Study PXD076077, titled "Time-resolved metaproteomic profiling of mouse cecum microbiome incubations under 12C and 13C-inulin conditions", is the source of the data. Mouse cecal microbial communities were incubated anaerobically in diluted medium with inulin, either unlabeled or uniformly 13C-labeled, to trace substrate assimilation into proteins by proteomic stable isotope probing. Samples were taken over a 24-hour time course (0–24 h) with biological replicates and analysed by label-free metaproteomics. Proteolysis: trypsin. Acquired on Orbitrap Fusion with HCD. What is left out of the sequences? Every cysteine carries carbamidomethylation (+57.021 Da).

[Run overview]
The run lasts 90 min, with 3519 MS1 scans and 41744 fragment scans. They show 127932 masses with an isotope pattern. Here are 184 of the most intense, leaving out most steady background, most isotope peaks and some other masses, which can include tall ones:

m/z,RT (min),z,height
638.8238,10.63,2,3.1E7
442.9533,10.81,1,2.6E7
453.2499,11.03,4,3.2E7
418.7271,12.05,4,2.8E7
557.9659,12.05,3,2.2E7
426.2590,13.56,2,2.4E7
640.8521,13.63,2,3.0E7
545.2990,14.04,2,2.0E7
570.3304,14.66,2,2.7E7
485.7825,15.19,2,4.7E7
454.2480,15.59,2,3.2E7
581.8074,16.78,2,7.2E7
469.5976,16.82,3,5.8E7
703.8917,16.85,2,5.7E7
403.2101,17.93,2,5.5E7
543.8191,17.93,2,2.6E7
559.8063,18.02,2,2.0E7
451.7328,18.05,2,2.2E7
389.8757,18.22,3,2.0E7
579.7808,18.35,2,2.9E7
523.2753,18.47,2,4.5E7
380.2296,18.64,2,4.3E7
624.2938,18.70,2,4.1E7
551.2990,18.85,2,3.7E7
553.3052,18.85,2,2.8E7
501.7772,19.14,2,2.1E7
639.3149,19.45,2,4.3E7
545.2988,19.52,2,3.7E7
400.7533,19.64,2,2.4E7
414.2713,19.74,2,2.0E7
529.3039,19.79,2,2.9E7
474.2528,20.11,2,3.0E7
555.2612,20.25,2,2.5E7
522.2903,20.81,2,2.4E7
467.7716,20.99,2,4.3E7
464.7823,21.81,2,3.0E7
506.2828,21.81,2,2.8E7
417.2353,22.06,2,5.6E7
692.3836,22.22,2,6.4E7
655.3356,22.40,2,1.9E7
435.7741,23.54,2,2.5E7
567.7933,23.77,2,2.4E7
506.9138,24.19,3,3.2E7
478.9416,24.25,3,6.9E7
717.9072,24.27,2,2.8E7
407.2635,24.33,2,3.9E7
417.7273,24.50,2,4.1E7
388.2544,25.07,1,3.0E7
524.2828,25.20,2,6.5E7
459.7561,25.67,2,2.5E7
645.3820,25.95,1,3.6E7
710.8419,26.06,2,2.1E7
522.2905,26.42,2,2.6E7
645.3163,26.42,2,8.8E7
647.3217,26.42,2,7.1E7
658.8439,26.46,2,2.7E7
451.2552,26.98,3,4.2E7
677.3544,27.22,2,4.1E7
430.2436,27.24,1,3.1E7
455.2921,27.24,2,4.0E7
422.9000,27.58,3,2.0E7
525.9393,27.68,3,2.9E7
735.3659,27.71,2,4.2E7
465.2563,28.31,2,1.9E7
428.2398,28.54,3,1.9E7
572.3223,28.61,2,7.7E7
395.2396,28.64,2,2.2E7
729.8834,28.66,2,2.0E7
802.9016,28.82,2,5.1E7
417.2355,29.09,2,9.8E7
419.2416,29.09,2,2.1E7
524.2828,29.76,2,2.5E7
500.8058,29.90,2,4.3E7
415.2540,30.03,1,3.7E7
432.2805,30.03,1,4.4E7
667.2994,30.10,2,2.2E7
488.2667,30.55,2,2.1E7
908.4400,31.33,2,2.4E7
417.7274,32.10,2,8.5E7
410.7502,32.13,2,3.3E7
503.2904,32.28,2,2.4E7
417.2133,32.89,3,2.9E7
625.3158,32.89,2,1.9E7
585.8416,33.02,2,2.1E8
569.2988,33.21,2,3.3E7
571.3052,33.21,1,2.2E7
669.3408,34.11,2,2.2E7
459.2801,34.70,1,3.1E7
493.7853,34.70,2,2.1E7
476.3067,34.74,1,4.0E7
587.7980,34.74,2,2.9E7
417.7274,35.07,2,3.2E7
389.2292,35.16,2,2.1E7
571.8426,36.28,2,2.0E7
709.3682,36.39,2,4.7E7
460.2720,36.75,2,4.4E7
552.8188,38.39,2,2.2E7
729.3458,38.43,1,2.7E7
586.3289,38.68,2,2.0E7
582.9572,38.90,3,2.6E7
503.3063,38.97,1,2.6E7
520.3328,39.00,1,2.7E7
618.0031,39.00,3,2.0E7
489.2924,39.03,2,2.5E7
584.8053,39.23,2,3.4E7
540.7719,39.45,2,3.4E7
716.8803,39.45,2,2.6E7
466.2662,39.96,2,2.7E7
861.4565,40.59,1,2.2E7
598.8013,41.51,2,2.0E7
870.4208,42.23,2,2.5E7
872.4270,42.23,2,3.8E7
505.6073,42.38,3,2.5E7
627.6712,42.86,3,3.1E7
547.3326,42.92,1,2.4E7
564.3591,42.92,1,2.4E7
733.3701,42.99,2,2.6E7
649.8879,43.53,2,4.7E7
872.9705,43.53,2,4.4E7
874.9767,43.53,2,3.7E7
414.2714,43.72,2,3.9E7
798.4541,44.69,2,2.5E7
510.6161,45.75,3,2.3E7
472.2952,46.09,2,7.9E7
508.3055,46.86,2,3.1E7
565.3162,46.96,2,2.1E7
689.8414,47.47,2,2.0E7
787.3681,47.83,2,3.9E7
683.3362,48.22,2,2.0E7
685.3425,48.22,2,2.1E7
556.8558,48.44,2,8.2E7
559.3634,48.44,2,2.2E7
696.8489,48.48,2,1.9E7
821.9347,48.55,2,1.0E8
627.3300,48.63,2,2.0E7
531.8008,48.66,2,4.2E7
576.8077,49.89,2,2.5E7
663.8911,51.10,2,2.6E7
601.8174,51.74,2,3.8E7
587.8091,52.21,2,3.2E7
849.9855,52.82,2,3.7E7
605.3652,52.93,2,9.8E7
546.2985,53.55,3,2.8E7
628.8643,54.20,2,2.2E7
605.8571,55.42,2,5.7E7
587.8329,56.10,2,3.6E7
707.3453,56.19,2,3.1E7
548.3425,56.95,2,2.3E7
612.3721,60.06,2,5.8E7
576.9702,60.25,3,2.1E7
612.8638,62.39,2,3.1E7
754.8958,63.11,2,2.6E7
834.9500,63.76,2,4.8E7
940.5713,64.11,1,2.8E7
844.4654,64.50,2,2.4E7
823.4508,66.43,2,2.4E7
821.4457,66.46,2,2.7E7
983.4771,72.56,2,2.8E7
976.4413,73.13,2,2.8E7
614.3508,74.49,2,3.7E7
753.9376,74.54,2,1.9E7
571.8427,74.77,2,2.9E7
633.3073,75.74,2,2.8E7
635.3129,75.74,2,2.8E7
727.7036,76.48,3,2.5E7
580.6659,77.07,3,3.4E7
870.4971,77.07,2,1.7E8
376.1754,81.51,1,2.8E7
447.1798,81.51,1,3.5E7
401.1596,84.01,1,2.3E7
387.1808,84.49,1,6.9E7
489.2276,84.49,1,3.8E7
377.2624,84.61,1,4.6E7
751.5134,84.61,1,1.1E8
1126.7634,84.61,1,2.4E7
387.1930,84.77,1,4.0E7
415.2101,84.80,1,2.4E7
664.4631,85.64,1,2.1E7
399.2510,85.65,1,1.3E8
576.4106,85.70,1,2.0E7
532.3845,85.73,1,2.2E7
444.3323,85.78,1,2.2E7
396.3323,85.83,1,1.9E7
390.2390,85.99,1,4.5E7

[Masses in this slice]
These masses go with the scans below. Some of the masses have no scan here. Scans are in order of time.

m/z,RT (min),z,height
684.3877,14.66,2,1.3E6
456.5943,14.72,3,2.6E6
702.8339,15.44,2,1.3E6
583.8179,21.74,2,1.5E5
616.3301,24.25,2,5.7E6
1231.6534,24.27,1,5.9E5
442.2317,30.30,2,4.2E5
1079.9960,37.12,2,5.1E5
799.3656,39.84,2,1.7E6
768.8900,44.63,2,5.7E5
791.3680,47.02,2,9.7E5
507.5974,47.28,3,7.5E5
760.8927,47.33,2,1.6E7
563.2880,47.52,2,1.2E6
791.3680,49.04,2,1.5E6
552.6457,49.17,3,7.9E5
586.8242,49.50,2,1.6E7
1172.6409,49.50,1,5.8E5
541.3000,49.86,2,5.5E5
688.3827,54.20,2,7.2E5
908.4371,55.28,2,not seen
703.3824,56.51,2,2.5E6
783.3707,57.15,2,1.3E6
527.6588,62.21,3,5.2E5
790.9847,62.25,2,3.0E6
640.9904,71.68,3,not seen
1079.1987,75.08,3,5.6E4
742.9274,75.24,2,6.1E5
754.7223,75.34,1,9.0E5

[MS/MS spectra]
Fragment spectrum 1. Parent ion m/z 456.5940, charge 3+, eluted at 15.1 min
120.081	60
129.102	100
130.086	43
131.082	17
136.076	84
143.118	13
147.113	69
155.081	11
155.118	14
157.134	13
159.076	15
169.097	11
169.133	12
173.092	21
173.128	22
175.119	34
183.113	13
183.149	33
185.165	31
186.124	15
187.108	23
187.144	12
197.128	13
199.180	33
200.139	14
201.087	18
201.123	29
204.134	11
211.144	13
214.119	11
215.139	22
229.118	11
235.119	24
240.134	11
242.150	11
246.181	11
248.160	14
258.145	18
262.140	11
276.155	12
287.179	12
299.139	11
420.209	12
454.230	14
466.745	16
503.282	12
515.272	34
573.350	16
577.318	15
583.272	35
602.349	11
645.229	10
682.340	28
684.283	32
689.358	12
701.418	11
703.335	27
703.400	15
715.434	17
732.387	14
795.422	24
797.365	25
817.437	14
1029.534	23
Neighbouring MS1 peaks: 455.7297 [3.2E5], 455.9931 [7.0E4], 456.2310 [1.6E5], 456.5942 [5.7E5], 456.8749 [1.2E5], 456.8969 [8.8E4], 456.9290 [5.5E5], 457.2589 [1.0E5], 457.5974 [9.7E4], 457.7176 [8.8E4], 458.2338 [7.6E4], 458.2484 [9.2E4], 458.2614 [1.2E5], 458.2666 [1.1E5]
Top hit: KPLPHLVYGSEK - high, 99%
Fragment matches: 129.102: y1-H2O, 130.086: y1-NH3, 136.076: imm(Y), 147.113: y1, 173.092: y3-H2O++, 258.145: y2-H2O, 276.155: y2, 287.179: b5++, 420.209: y4, 466.745: y8++, 515.272: y9++, 573.350: b5, 583.272: y5, 682.340: y6, 795.422: y7, 1029.534: y9

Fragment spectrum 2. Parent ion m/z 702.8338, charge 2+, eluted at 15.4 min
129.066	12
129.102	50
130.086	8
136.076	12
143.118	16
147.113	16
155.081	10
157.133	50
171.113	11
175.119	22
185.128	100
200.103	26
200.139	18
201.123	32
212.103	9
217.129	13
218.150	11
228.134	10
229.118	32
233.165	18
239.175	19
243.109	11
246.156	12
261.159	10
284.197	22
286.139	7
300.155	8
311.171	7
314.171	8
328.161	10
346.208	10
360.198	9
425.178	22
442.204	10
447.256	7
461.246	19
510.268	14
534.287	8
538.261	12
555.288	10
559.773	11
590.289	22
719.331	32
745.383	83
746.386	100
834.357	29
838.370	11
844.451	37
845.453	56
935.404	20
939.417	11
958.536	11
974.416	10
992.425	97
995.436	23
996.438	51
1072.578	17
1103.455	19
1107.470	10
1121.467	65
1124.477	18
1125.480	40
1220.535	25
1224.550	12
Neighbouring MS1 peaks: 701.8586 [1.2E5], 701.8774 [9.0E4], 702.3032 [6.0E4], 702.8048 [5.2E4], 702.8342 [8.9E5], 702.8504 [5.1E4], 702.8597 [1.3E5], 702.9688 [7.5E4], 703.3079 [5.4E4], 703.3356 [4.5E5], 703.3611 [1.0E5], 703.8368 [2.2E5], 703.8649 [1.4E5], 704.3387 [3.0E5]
Top hit: LAVEGTDEETNAR - high, 99%
Fragment matches: 157.133: a2, 175.119: y1, 185.128: b2, 246.156: y2, 284.197: b3, 286.139: int(VEG), 300.155: int(AVE), 360.198: y3, 461.246: y4, 590.289: y5, 719.331: y6, 834.357: y7, 935.404: y8, 974.416: y9-H2O, 992.425: y9, 1103.455: y10-H2O, 1121.467: y10, 1220.535: y11

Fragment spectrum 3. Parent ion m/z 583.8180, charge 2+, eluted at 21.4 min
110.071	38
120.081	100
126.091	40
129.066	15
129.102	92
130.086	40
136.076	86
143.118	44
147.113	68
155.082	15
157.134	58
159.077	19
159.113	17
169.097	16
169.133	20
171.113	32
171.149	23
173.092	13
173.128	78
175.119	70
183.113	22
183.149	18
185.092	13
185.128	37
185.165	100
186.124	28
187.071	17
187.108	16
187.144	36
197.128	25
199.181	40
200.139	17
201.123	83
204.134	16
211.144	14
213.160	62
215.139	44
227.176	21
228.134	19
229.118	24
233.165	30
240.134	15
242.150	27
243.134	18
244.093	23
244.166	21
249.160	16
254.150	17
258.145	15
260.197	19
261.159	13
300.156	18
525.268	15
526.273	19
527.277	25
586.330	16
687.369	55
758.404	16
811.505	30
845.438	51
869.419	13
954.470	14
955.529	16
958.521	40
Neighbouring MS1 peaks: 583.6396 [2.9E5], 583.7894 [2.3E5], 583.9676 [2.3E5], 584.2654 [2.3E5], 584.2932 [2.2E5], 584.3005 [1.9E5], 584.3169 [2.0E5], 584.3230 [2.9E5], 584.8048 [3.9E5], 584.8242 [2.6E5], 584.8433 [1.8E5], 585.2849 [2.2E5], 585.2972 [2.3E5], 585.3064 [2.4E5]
Top hit: no confident match

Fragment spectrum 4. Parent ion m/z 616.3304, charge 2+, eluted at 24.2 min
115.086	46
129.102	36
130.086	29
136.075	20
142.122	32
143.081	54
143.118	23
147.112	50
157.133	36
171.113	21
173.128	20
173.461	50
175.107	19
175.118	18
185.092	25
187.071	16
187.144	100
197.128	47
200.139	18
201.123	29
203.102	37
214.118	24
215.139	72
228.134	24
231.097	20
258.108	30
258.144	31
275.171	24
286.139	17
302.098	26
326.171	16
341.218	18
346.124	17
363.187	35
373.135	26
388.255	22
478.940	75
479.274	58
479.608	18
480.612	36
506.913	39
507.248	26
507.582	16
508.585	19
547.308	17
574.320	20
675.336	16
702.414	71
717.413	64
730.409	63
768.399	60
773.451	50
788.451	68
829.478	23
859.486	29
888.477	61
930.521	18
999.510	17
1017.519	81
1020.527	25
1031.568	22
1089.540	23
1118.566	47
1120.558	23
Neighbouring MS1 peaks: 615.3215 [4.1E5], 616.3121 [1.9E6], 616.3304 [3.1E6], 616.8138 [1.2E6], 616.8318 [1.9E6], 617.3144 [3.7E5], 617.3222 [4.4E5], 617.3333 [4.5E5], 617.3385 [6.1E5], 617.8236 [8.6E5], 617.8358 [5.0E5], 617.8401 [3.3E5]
Top hit: ITEDASGGLLQK - high, 99%
Fragment matches: 129.102: y1-H2O, 130.086: y1-NH3, 147.112: y1, 187.144: a2, 197.128: b2-H2O, 215.139: b2, 228.134: int(GGL), 258.144: y2-NH3, 275.171: y2, 326.171: b3-H2O, 341.218: int(GGLL), 346.124: int(TED), 388.255: y3, 702.414: y7, 773.451: y8, 888.477: y9, 999.510: y10-H2O, 1017.519: y10, 1118.566: y11
Probably co-isolated: AADDAAGLAISEK, charge 2, m/z 616.31; its peaks: 143.081: b2, 258.108: b3, 363.187: y3, 373.135: b4, 547.308: y5, 717.413: y7, 788.451: y8, 859.486: y9, 1089.540: y11

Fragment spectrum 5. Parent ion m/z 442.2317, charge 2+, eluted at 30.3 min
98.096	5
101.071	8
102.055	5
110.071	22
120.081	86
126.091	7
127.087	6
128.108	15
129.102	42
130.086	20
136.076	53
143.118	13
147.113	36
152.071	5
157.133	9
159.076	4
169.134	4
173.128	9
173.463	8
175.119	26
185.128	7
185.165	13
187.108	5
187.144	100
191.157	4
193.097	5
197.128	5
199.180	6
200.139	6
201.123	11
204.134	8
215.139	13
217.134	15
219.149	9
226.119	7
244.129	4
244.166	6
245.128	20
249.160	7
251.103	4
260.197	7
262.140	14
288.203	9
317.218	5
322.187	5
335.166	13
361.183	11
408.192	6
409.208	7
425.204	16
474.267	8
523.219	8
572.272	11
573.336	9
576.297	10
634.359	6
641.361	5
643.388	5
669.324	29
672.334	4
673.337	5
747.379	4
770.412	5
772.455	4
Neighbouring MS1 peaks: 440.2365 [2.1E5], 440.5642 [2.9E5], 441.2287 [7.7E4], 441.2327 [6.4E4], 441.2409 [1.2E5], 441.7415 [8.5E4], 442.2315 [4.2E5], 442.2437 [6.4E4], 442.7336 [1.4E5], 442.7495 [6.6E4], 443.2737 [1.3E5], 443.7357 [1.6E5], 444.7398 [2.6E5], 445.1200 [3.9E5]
Top hit: TLPFYDK - medium, 80%
Fragment matches: 120.081: imm(F), 129.102: y1-H2O, 130.086: y1-NH3, 136.076: imm(Y), 147.113: y1, 187.144: a2, 197.128: b2-H2O, 215.139: b2, 217.134: int(PF-CO), 244.129: y2-H2O, 245.128: int(PF), 262.140: y2, 335.166: y5++, 408.192: int(PFY), 425.204: y3, 523.219: int(PFYD), 572.272: y4, 669.324: y5

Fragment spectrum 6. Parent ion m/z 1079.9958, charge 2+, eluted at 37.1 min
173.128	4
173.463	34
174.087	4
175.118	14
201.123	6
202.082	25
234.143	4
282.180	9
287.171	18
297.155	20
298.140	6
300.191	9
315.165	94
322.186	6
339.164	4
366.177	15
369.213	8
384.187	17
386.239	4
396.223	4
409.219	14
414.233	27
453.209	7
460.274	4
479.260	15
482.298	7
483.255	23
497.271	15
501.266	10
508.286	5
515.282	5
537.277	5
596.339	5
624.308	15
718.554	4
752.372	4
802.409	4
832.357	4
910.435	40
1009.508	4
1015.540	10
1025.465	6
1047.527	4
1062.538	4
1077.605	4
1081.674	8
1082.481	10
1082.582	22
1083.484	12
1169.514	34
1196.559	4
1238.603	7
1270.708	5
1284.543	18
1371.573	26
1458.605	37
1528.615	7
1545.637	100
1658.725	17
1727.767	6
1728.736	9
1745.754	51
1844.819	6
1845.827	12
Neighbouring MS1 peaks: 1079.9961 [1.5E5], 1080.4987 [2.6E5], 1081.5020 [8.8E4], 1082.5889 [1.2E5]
Top hit: NSLVSISSSDSGDGTQSQSFR - high, 99%
Fragment matches: 173.128: int(SL-CO), 174.087: a2, 175.118: y1, 201.123: int(SL), 202.082: b2, 282.180: int(SLV-H2O), 287.171: a3, 297.155: b3-H2O, 298.140: b3-NH3, 300.191: int(SLV), 315.165: b3, 322.186: y2, 386.239: a4, 396.223: b4-H2O, 409.219: y3, 414.233: b4, 483.255: b5-H2O, 501.266: b5, 537.277: y4, 596.339: b6-H2O, 624.308: y5, 752.372: y6, 910.435: y8, 1025.465: y9, 1082.481: y10, 1083.484: y10 iso1, 1169.514: y11, 1284.543: y12, 1371.573: y13, 1458.605: y14, 1528.615: y15-NH3, 1545.637: y15, 1658.725: y16, 1728.736: y17-NH3, 1745.754: y17, 1844.819: y18, 1845.827: y18 iso1

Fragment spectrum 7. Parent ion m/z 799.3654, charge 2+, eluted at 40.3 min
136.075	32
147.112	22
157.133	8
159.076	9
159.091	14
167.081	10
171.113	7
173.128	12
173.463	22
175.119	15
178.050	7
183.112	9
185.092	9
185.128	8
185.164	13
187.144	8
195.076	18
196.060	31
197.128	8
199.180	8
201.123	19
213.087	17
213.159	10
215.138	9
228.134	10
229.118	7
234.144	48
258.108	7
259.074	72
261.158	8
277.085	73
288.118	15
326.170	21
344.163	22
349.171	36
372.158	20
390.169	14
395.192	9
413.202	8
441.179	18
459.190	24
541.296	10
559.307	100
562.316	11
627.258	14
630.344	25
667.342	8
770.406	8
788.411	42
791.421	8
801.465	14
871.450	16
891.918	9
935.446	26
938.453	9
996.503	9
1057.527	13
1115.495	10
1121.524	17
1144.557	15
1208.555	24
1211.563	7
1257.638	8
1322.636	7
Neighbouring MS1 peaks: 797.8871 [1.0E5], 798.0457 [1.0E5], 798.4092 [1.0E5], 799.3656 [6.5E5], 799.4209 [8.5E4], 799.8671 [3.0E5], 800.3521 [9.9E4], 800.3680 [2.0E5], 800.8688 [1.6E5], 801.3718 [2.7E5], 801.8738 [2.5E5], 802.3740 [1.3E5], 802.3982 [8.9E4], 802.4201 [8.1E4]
Top hit: EM(ox)ISWM(ox)GTAPIDSK - high, 99%
Fragment matches: 147.112: y1, 159.076: int(GT), 159.091: imm(W), 173.128: int(IS-CO), 183.112: int(IS-H2O), 201.123: int(IS), 213.087: b2-CH4SO, 229.118: int(ID), 234.144: y2, 259.074: b2-H2O, 277.085: b2, 326.170: b3-CH4SO, 349.171: y3, 372.158: b3-H2O, 390.169: b3, 413.202: b4-CH4SO, 459.190: b4-H2O, 541.296: y5-H2O, 559.307: y5, 630.344: y6, 770.406: y8-H2O, 788.411: y8, 871.450: y9-CH4SO, 935.446: y9, 1057.527: y10-CH4SO, 1121.524: y10, 1144.557: y11-CH4SO, 1208.555: y11, 1257.638: y12-CH4SO

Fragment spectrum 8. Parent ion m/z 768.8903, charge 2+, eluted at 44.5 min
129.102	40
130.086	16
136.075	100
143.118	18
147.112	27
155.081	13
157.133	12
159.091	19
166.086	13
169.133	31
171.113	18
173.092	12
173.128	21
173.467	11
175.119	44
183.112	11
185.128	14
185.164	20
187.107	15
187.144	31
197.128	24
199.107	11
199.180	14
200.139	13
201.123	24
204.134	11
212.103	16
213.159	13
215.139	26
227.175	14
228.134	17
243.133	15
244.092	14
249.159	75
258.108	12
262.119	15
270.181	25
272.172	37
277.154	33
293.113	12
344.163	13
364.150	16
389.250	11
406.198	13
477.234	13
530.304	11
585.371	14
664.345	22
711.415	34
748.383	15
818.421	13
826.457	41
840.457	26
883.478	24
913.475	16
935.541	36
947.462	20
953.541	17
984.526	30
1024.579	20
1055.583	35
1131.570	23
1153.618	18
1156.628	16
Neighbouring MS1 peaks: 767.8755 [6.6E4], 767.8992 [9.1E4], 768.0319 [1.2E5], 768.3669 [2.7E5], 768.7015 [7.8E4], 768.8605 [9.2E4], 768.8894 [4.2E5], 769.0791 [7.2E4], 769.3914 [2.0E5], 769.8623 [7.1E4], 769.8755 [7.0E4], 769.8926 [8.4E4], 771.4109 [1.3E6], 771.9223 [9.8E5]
Top hit: LYEALEGCP(ox)VTIR - very low, 35%
Fragment matches: 136.075: imm(Y), 175.119: y1, 249.159: a2, 277.154: b2, 364.150: int(YEA), 389.250: y3, 406.198: b3, 477.234: b4, 818.421: y7, 947.462: y8, 1131.570: y10

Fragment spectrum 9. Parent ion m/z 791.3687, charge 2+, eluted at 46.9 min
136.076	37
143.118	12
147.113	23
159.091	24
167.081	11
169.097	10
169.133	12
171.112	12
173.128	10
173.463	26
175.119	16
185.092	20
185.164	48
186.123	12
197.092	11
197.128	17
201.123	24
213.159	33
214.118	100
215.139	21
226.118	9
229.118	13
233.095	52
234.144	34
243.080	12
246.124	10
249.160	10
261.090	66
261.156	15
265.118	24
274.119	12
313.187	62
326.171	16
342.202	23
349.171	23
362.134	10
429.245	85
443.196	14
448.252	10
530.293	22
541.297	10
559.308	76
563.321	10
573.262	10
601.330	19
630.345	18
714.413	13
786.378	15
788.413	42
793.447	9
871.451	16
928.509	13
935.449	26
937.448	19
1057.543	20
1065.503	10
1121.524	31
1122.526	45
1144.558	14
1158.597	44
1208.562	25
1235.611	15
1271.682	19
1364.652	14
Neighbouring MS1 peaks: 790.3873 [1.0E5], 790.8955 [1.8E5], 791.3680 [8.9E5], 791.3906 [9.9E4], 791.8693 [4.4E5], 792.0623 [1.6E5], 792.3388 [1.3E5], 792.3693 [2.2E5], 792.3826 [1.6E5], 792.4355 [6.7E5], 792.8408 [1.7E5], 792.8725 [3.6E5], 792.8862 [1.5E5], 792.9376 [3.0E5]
Relative to scan 7, this peptide measures about 15.99 Da lighter. The peaks in common include that scan's y2, y3, y5, y6, y8, y9, y10 and y11. Shifted by that mass: scan 7's b2 to 261.090.
Top hit: EMISWM(ox)GTAPIDSK - high, 99%
Fragment matches: 147.113: y1, 159.091: imm(W), 233.095: a2, 234.144: y2, 243.080: b2-H2O, 261.090: b2, 326.171: int(PID), 349.171: y3, 443.196: b4-H2O, 541.297: y5-H2O, 559.308: y5, 630.345: y6, 788.413: y8, 871.451: y9-CH4SO, 935.449: y9, 1121.524: y10, 1144.558: y11-CH4SO, 1208.562: y11

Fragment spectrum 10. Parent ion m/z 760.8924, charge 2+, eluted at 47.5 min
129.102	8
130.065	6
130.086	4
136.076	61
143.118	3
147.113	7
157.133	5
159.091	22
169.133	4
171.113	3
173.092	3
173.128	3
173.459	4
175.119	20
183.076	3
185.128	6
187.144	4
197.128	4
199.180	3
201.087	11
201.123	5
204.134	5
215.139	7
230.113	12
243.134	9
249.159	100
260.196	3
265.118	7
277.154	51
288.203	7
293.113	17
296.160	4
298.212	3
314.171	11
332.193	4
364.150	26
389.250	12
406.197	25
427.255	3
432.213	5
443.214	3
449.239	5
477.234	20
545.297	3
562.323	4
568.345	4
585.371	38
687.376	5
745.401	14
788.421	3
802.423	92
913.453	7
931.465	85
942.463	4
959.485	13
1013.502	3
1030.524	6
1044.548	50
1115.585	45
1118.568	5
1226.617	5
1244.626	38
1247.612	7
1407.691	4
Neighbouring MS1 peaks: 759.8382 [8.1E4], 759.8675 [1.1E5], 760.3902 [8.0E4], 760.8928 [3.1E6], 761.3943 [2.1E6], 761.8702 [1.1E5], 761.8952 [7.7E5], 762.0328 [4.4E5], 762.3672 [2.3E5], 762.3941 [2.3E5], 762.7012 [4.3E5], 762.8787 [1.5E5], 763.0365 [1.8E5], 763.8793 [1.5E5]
Top hit: LYEALEGCPVTIR - high, 99%
Fragment matches: 136.076: imm(Y), 157.133: int(AL-CO), 169.133: int(PV-CO), 173.092: int(EA-CO), 173.128: int(VT-CO), 175.119: y1, 183.076: int(EA-H2O), 185.128: int(AL), 187.144: int(TI-CO), 197.128: int(PV), 201.087: int(EA), 201.123: int(VT), 215.139: int(TI), 243.134: int(LE), 249.159: a2, 265.118: int(YE-CO), 277.154: b2, 288.203: y2, 293.113: int(YE), 296.160: int(EAL-H2O), 314.171: int(EAL), 364.150: int(YEA), 389.250: y3, 406.197: b3, 443.214: int(EALE), 449.239: a4, 477.234: b4, 568.345: y5-NH3, 585.371: y5, 745.401: y6, 802.423: y7, 913.453: y8-H2O, 931.465: y8, 1044.548: y9, 1115.585: y10, 1226.617: y11-H2O, 1244.626: y11, 1407.691: y12

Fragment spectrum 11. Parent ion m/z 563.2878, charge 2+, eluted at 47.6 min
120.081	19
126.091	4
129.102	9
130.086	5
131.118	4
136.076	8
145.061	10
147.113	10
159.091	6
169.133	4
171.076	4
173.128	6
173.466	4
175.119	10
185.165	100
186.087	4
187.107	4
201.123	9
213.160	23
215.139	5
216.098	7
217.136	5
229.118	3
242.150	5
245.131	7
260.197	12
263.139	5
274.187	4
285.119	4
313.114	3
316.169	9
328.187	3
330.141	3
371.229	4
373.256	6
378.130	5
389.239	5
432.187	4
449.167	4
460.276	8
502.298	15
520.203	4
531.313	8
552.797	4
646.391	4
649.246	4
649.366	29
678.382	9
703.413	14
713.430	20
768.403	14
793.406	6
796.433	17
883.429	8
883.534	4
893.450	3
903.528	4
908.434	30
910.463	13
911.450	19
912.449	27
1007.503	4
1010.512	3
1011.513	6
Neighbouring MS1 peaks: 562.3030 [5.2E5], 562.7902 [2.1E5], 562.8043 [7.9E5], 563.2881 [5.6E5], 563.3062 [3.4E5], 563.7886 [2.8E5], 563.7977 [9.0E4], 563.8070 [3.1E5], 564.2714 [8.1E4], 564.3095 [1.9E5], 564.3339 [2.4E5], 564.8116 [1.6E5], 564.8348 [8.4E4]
Top hit: SGANFFEVVR - high, 99%
Fragment matches: 120.081: imm(F), 145.061: b2, 175.119: y1, 216.098: b3, 274.187: y2, 313.114: b4-NH3, 328.187: int(EVV), 330.141: b4, 373.256: y3, 502.298: y4, 649.366: y5, 796.433: y6, 893.450: y7-NH3

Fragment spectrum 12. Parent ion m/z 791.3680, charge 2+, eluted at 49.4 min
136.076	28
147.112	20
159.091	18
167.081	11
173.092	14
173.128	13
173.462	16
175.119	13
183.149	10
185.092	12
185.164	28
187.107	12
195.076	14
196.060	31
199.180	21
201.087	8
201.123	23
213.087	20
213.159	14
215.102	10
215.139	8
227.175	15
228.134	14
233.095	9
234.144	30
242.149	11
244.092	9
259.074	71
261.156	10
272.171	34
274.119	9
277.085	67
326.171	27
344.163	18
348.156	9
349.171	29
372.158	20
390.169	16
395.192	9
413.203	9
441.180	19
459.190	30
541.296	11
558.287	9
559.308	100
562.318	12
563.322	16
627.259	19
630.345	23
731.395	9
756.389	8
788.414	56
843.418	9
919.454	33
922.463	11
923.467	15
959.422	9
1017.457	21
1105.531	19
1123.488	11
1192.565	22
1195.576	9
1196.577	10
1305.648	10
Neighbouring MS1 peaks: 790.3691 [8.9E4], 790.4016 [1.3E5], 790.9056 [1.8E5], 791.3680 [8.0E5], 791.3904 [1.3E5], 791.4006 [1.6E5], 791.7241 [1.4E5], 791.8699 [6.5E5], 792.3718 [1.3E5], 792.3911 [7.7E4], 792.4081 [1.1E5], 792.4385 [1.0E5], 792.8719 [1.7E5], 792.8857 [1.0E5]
The same precursor as scan 9, but 2 min later. A modification may sit on another residue here, which would move the fragments between the two sites. Shared peaks include that scan's y1, y2, y3, y5, y6 and y8.
Top hit: EM(ox)ISWMGTAPIDSK - high, 99%
Fragment matches: 147.112: y1, 159.091: imm(W), 173.092: int(TA), 173.128: int(IS-CO), 201.123: int(IS), 213.087: b2-CH4SO, 234.144: y2, 259.074: b2-H2O, 274.119: int(SW), 277.085: b2, 326.171: b3-CH4SO, 348.156: int(M(ox)IS), 349.171: y3, 372.158: b3-H2O, 390.169: b3, 413.203: b4-CH4SO, 459.190: b4-H2O, 541.296: y5-H2O, 559.308: y5, 630.345: y6, 731.395: y7, 788.414: y8, 919.454: y9, 959.422: b9-CH4SO, 1105.531: y10, 1192.565: y11, 1305.648: y12

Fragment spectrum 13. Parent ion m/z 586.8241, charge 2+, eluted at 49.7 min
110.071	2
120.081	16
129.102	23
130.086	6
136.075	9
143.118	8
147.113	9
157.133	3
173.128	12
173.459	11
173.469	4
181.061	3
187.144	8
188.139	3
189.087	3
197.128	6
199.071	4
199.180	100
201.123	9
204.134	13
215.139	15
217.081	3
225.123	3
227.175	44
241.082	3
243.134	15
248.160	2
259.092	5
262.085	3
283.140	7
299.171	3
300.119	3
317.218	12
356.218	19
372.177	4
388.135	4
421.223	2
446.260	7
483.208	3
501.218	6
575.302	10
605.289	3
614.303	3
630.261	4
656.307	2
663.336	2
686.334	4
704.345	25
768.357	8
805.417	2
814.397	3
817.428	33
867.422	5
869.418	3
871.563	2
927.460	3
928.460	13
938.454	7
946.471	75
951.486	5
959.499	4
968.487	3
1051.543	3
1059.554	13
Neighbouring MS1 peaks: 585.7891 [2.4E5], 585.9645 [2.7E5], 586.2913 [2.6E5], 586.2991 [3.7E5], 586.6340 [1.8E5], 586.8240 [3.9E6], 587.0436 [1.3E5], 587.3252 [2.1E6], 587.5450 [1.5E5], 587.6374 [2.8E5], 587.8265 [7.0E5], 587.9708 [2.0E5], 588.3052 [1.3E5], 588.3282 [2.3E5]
Top hit: LLEIEEELGK - high, 99%
Fragment matches: 129.102: y1-H2O, 130.086: y1-NH3, 147.113: y1, 199.180: a2, 204.134: y2, 215.139: int(LE-CO), 225.123: int(LE-H2O), 227.175: b2, 241.082: int(EE-H2O), 243.134: int(LE), 259.092: int(EE), 317.218: y3, 356.218: b3, 372.177: int(EIE), 388.135: int(EEE), 446.260: y4, 501.218: int(EIEE), 575.302: y5, 686.334: y6-H2O, 704.345: y6, 817.428: y7, 928.460: y8-H2O, 946.471: y8, 1059.554: y9

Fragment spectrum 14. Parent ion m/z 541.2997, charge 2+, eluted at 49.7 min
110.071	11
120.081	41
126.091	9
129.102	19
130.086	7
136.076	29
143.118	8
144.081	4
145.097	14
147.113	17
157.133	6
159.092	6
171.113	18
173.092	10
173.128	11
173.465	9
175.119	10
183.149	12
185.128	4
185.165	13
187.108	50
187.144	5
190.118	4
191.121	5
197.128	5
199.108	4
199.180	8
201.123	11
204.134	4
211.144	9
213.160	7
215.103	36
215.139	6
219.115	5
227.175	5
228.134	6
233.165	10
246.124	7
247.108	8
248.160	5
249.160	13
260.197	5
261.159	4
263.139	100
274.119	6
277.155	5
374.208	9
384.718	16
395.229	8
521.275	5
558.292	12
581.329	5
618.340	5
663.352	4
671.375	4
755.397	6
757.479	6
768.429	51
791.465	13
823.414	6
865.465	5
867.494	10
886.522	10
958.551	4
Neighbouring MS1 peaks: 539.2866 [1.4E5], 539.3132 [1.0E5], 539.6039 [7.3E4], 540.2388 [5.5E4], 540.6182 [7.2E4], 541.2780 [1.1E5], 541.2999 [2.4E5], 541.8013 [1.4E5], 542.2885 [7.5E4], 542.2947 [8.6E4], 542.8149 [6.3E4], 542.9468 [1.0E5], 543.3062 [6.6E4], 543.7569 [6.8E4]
Top hit: DVVPIYFTK - high, 99%
Fragment matches: 120.081: imm(F), 129.102: y1-H2O, 130.086: y1-NH3, 136.076: imm(Y), 147.113: y1, 187.108: a2, 215.103: b2, 248.160: y2, 374.208: int(PIY), 384.718: y6++, 395.229: y3, 521.275: int(PIYF), 558.292: y4, 671.375: y5, 768.429: y6, 867.494: y7

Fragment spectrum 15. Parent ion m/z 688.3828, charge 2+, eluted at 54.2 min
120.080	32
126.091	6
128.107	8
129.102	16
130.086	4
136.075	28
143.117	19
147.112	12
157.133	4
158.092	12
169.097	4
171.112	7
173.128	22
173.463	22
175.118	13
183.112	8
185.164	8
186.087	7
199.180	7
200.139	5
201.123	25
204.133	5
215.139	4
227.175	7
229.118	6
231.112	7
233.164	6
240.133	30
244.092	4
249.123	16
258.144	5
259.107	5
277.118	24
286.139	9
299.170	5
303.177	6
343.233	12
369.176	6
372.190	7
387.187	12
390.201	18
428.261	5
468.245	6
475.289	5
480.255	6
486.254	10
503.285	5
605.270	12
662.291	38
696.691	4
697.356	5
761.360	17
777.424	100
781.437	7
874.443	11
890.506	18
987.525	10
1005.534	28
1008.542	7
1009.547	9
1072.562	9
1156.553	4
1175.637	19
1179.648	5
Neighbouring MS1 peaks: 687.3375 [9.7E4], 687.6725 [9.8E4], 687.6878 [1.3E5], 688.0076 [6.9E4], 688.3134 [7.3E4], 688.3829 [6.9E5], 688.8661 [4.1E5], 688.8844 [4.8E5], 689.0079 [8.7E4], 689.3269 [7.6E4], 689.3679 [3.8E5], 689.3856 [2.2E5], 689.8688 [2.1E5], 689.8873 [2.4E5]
Top hit: VTGIDIPYTIGAR - high, 99%
Fragment matches: 136.075: imm(Y), 143.117: int(GI-CO), 158.092: y1-NH3, 171.112: int(GI), 173.128: a2, 175.118: y1, 183.112: b2-H2O, 201.123: b2, 215.139: int(TI), 229.118: int(ID), 240.133: b3-H2O, 258.144: b3, 286.139: int(GID), 303.177: y3, 387.187: int(TGID), 468.245: b5-H2O, 486.254: b5, 777.424: y7, 890.506: y8, 987.525: y9-H2O, 1005.534: y9, 1175.637: y11

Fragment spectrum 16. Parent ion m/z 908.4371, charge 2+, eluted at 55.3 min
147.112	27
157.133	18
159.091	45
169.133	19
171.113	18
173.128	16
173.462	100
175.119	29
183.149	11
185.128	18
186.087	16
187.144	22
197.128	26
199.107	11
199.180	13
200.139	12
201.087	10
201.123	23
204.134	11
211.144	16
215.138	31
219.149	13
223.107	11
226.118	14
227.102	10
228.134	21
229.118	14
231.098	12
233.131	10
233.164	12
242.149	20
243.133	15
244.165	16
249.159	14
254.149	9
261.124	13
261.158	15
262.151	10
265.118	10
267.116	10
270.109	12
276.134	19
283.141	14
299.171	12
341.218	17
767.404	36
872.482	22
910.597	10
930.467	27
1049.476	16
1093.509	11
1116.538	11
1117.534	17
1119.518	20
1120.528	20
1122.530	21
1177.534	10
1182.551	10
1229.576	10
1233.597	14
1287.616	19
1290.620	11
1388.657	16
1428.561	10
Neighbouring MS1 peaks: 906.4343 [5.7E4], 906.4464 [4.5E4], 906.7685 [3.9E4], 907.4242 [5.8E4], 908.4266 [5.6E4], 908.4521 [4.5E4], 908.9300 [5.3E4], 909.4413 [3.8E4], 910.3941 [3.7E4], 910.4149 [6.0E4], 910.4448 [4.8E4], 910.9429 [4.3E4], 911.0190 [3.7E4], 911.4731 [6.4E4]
Top hit: EIGQTGNWYGSTFISR - high, 99%
Fragment matches: 159.091: imm(W), 175.119: y1, 215.138: a2, 243.133: b2, 262.151: y2, 299.171: int(IGQ), 767.404: y7, 930.467: y8, 1049.476: b9, 1116.538: y9, 1287.616: y11, 1388.657: y12

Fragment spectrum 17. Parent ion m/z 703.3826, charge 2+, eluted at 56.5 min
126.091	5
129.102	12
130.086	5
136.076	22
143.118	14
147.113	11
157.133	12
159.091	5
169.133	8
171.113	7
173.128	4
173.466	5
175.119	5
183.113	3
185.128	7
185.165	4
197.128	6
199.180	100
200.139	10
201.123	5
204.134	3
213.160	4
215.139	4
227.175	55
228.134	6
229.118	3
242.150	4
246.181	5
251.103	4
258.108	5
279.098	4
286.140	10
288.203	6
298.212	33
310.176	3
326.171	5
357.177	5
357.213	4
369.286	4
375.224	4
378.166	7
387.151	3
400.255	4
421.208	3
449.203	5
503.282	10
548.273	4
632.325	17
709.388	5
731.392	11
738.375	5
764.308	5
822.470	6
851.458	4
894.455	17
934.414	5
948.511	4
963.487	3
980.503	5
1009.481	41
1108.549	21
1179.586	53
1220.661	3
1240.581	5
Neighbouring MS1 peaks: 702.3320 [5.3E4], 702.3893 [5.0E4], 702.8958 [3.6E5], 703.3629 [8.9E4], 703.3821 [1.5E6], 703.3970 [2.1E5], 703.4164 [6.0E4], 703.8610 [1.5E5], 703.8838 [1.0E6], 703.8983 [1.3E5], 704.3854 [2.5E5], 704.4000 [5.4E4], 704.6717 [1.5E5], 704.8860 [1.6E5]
Top hit: LIAVDYVEQEVK - high, 99%
Fragment matches: 129.102: y1-H2O, 130.086: y1-NH3, 136.076: imm(Y), 143.118: int(AV-CO), 147.113: y1, 157.133: int(IA-CO), 171.113: int(AV), 185.128: int(IA), 199.180: a2, 201.123: int(VE-CO), 227.175: b2, 229.118: int(VE), 246.181: y2, 251.103: int(DY-CO), 258.108: int(EQ), 279.098: int(DY), 286.140: int(AVD), 298.212: b3, 357.177: int(VEQ), 357.213: y3-H2O, 375.224: y3, 378.166: int(VDY), 387.151: int(EQE), 449.203: int(AVDY), 503.282: y4, 632.325: y5, 731.392: y6, 894.455: y7, 1009.481: y8, 1108.549: y9, 1179.586: y10

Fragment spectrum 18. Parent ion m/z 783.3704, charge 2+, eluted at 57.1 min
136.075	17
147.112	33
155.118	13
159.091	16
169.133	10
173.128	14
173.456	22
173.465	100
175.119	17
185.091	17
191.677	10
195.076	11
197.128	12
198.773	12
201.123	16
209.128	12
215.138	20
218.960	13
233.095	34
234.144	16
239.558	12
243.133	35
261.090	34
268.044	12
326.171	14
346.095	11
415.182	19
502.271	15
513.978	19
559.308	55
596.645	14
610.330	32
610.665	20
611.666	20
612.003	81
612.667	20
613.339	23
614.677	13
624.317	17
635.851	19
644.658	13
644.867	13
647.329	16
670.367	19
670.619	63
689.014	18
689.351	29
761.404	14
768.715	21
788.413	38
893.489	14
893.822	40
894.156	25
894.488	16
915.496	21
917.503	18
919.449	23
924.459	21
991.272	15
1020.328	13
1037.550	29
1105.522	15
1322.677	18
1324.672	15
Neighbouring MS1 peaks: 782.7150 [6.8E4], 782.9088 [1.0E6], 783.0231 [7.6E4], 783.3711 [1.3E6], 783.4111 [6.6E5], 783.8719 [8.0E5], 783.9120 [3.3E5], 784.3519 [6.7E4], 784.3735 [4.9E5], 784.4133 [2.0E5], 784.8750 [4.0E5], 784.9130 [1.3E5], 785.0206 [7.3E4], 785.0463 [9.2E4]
Against scan 12, the neutral mass is about 16.00 Da lighter. Shared peaks include scan 12's y1, y2, y5, y8, y9 and y10. Shifted by that mass: that scan's b2 to 261.090.
Top hit: EMISWMGTAPIDSK - high, 99%
Fragment matches: 147.112: y1, 159.091: imm(W), 233.095: a2, 234.144: y2, 261.090: b2, 559.308: y5, 788.413: y8, 919.449: y9, 1105.522: y10

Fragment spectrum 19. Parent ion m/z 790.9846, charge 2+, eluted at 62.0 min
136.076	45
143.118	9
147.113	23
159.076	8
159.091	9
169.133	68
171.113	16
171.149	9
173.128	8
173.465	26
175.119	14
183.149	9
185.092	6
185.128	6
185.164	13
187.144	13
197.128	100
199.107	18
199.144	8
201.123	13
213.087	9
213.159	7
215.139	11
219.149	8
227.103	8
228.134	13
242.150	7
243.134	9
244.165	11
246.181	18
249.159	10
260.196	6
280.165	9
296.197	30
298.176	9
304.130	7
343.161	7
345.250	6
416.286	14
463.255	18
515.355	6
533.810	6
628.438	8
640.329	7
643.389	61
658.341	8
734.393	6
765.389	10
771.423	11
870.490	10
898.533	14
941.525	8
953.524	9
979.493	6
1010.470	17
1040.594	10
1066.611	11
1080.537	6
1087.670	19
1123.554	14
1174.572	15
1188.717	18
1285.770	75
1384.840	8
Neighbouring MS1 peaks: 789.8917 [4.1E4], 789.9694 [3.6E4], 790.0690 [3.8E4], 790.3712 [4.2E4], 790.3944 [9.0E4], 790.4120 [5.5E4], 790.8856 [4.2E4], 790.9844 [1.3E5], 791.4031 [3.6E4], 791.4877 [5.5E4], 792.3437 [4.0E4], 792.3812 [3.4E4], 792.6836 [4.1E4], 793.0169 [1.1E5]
Top hit: VPVPTGSTTLLVAVVK - high, 99%
Fragment matches: 143.118: int(VA-CO), 147.113: y1, 159.076: int(TG), 169.133: a2, 171.113: int(VA), 171.149: int(VV-CO), 185.164: int(LV-CO), 187.144: int(TL-CO), 197.128: b2, 199.107: int(PT), 199.144: int(VV), 213.159: int(LV), 215.139: int(TL), 246.181: y2, 280.165: int(VPT-H2O), 296.197: b3, 298.176: int(VPT), 343.161: int(PTGS), 345.250: y3, 416.286: y4, 515.355: y5, 628.438: y6, 643.389: y13++, 953.524: b10, 1066.611: b11, 1087.670: y11, 1188.717: y12, 1285.770: y13, 1384.840: y14

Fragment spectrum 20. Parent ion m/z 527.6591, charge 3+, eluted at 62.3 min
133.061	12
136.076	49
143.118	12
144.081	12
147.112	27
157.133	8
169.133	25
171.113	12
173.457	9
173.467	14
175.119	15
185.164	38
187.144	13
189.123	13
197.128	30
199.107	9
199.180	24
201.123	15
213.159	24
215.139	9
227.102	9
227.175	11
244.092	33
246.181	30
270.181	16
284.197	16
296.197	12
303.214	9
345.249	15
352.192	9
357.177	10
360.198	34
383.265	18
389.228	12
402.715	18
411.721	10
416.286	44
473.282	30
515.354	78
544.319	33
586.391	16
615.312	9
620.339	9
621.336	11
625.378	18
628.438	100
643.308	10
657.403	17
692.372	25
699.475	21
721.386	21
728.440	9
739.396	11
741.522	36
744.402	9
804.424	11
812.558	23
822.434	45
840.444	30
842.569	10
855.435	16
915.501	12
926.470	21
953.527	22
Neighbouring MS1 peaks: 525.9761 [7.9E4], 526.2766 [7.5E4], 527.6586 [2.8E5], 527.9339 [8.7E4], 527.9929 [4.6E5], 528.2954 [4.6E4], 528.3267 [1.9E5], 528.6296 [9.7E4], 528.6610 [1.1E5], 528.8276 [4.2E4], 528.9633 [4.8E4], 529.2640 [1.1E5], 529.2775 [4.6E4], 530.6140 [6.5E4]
The same neutral mass as scan 19, in a different charge state and at about the same time. Recurring here: scan 19's b3, b10, y1, y2, y3, y4, y5 and y6.
Top hit: VPVPTGSTTLLVAVVK - high, 99%
Fragment matches: 143.118: int(VA-CO), 147.112: y1, 169.133: a2, 171.113: int(VA), 185.164: int(LV-CO), 187.144: int(TL-CO), 197.128: b2, 199.107: int(PT), 199.180: int(LL-CO), 213.159: int(LV), 215.139: int(TL), 227.175: int(LL), 246.181: y2, 270.181: int(VAV), 284.197: int(LVA), 296.197: b3, 345.249: y3, 383.265: int(LVAV), 416.286: y4, 515.354: y5, 620.339: b7-H2O, 628.438: y6, 721.386: b8-H2O, 739.396: b8, 741.522: y7, 822.434: b9-H2O, 840.444: b9, 842.569: y8, 953.527: b10

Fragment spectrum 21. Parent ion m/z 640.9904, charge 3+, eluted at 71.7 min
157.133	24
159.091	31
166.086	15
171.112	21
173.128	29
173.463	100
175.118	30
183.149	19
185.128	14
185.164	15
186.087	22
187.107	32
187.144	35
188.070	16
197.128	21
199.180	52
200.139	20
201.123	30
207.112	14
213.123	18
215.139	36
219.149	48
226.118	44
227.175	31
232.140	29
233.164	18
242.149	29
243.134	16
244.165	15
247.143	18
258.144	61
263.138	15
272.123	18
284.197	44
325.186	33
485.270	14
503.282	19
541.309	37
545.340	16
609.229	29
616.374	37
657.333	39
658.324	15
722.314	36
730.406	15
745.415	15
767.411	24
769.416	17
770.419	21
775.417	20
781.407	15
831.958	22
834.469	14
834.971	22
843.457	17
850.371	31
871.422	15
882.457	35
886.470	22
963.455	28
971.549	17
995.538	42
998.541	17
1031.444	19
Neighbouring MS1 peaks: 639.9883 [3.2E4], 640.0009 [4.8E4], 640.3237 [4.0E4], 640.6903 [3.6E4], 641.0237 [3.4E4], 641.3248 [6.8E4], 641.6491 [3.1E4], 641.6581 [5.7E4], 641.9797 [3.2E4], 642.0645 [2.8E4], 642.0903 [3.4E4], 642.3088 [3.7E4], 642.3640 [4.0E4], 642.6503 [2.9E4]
Top hit: ANPQVFNALLQIM(ox)DDGR isolated at M+3 - fairly high, 90%
Fragment matches: 175.118: y1, 186.087: b2, 232.140: y2, 609.229: y5, 657.333: b6, 722.314: y6, 850.371: y7, 963.455: y8

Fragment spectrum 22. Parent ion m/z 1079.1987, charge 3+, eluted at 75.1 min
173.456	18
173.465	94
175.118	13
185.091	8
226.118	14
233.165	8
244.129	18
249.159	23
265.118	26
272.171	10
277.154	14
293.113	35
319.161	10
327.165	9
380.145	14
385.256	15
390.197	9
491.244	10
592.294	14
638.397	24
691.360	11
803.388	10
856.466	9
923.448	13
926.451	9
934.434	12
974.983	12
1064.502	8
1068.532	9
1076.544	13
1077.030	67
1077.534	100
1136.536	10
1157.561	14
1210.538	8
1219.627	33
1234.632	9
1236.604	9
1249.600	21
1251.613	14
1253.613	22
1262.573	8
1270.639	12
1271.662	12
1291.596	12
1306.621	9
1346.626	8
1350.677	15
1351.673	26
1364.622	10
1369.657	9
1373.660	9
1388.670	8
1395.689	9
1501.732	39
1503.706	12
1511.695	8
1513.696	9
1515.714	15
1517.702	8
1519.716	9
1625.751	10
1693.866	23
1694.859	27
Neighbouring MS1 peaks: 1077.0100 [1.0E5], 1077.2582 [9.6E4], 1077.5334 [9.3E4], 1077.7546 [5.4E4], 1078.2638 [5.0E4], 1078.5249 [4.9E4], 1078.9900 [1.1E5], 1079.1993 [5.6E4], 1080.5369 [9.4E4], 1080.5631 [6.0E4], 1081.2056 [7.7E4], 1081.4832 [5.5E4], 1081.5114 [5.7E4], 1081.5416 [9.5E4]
Top hit: IFSPSPVSYGAEANTETNVIDWAM(ox)PGVLPR isolated at M+1 - fairly high, 90%
Fragment matches: 175.118: y1, 233.165: a2, 272.171: y2, 385.256: y3, 638.397: y6, 856.466: y8, 1157.561: y10, 1253.613: y11-NH3, 1270.639: y11, 1306.621: b13, 1395.689: y26++, 1503.706: b15-H2O

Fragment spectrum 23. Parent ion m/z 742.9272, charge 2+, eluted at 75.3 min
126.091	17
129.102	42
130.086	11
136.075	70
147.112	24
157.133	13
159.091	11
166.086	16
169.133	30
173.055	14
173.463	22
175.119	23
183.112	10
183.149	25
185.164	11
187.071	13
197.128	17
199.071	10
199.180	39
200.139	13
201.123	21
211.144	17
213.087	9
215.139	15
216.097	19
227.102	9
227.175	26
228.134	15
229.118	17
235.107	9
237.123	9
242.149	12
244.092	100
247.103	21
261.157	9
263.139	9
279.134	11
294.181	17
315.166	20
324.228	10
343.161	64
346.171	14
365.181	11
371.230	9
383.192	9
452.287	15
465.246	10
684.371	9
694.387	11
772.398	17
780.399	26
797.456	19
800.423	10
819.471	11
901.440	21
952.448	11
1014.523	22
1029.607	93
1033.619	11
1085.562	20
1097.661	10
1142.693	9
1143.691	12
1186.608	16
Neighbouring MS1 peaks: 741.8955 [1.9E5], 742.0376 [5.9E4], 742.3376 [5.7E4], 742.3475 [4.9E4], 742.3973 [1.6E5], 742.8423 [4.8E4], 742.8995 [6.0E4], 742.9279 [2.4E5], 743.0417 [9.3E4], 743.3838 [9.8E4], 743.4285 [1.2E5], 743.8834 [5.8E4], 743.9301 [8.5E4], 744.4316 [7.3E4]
Top hit: DGAVIPILQINGFK - high, 99%
Fragment matches: 129.102: y1-H2O, 130.086: y1-NH3, 147.112: y1, 173.055: b2, 216.097: a3, 228.134: int(GAV), 244.092: b3, 294.181: y2, 315.166: a4, 324.228: int(IPI), 343.161: b4, 452.287: int(PILQ), 465.246: y4, 819.471: y7, 1029.607: y9, 1142.693: y10, 1143.691: y10 iso1

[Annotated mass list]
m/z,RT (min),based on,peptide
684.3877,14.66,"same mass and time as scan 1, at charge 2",KPLPHLVYGSEK
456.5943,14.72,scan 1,KPLPHLVYGSEK
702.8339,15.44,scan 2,LAVEGTDEETNAR
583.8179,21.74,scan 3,unlabelled
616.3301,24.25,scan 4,ITEDASGGLLQK
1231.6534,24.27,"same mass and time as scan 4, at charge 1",ITEDASGGLLQK
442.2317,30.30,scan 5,TLPFYDK (uncertain)
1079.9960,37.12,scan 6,NSLVSISSSDSGDGTQSQSFR
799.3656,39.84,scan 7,EM(ox)ISWM(ox)GTAPIDSK
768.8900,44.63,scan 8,LYEALEGCP(ox)VTIR (only a guess)
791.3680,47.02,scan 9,EMISWM(ox)GTAPIDSK
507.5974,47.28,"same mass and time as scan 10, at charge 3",LYEALEGCPVTIR
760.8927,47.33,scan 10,LYEALEGCPVTIR
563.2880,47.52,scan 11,SGANFFEVVR
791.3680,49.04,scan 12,EM(ox)ISWMGTAPIDSK
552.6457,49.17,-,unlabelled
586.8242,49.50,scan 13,LLEIEEELGK
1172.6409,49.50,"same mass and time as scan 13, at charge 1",LLEIEEELGK
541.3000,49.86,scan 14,DVVPIYFTK
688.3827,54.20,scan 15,VTGIDIPYTIGAR
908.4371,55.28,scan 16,EIGQTGNWYGSTFISR
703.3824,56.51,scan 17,LIAVDYVEQEVK
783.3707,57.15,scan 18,EMISWMGTAPIDSK
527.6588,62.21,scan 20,VPVPTGSTTLLVAVVK
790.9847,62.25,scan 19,VPVPTGSTTLLVAVVK
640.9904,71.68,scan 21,ANPQVFNALLQIM(ox)DDGR isolated at M+3
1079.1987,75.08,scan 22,IFSPSPVSYGAEANTETNVIDWAM(ox)PGVLPR isolated at M+1
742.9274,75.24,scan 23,DGAVIPILQINGFK
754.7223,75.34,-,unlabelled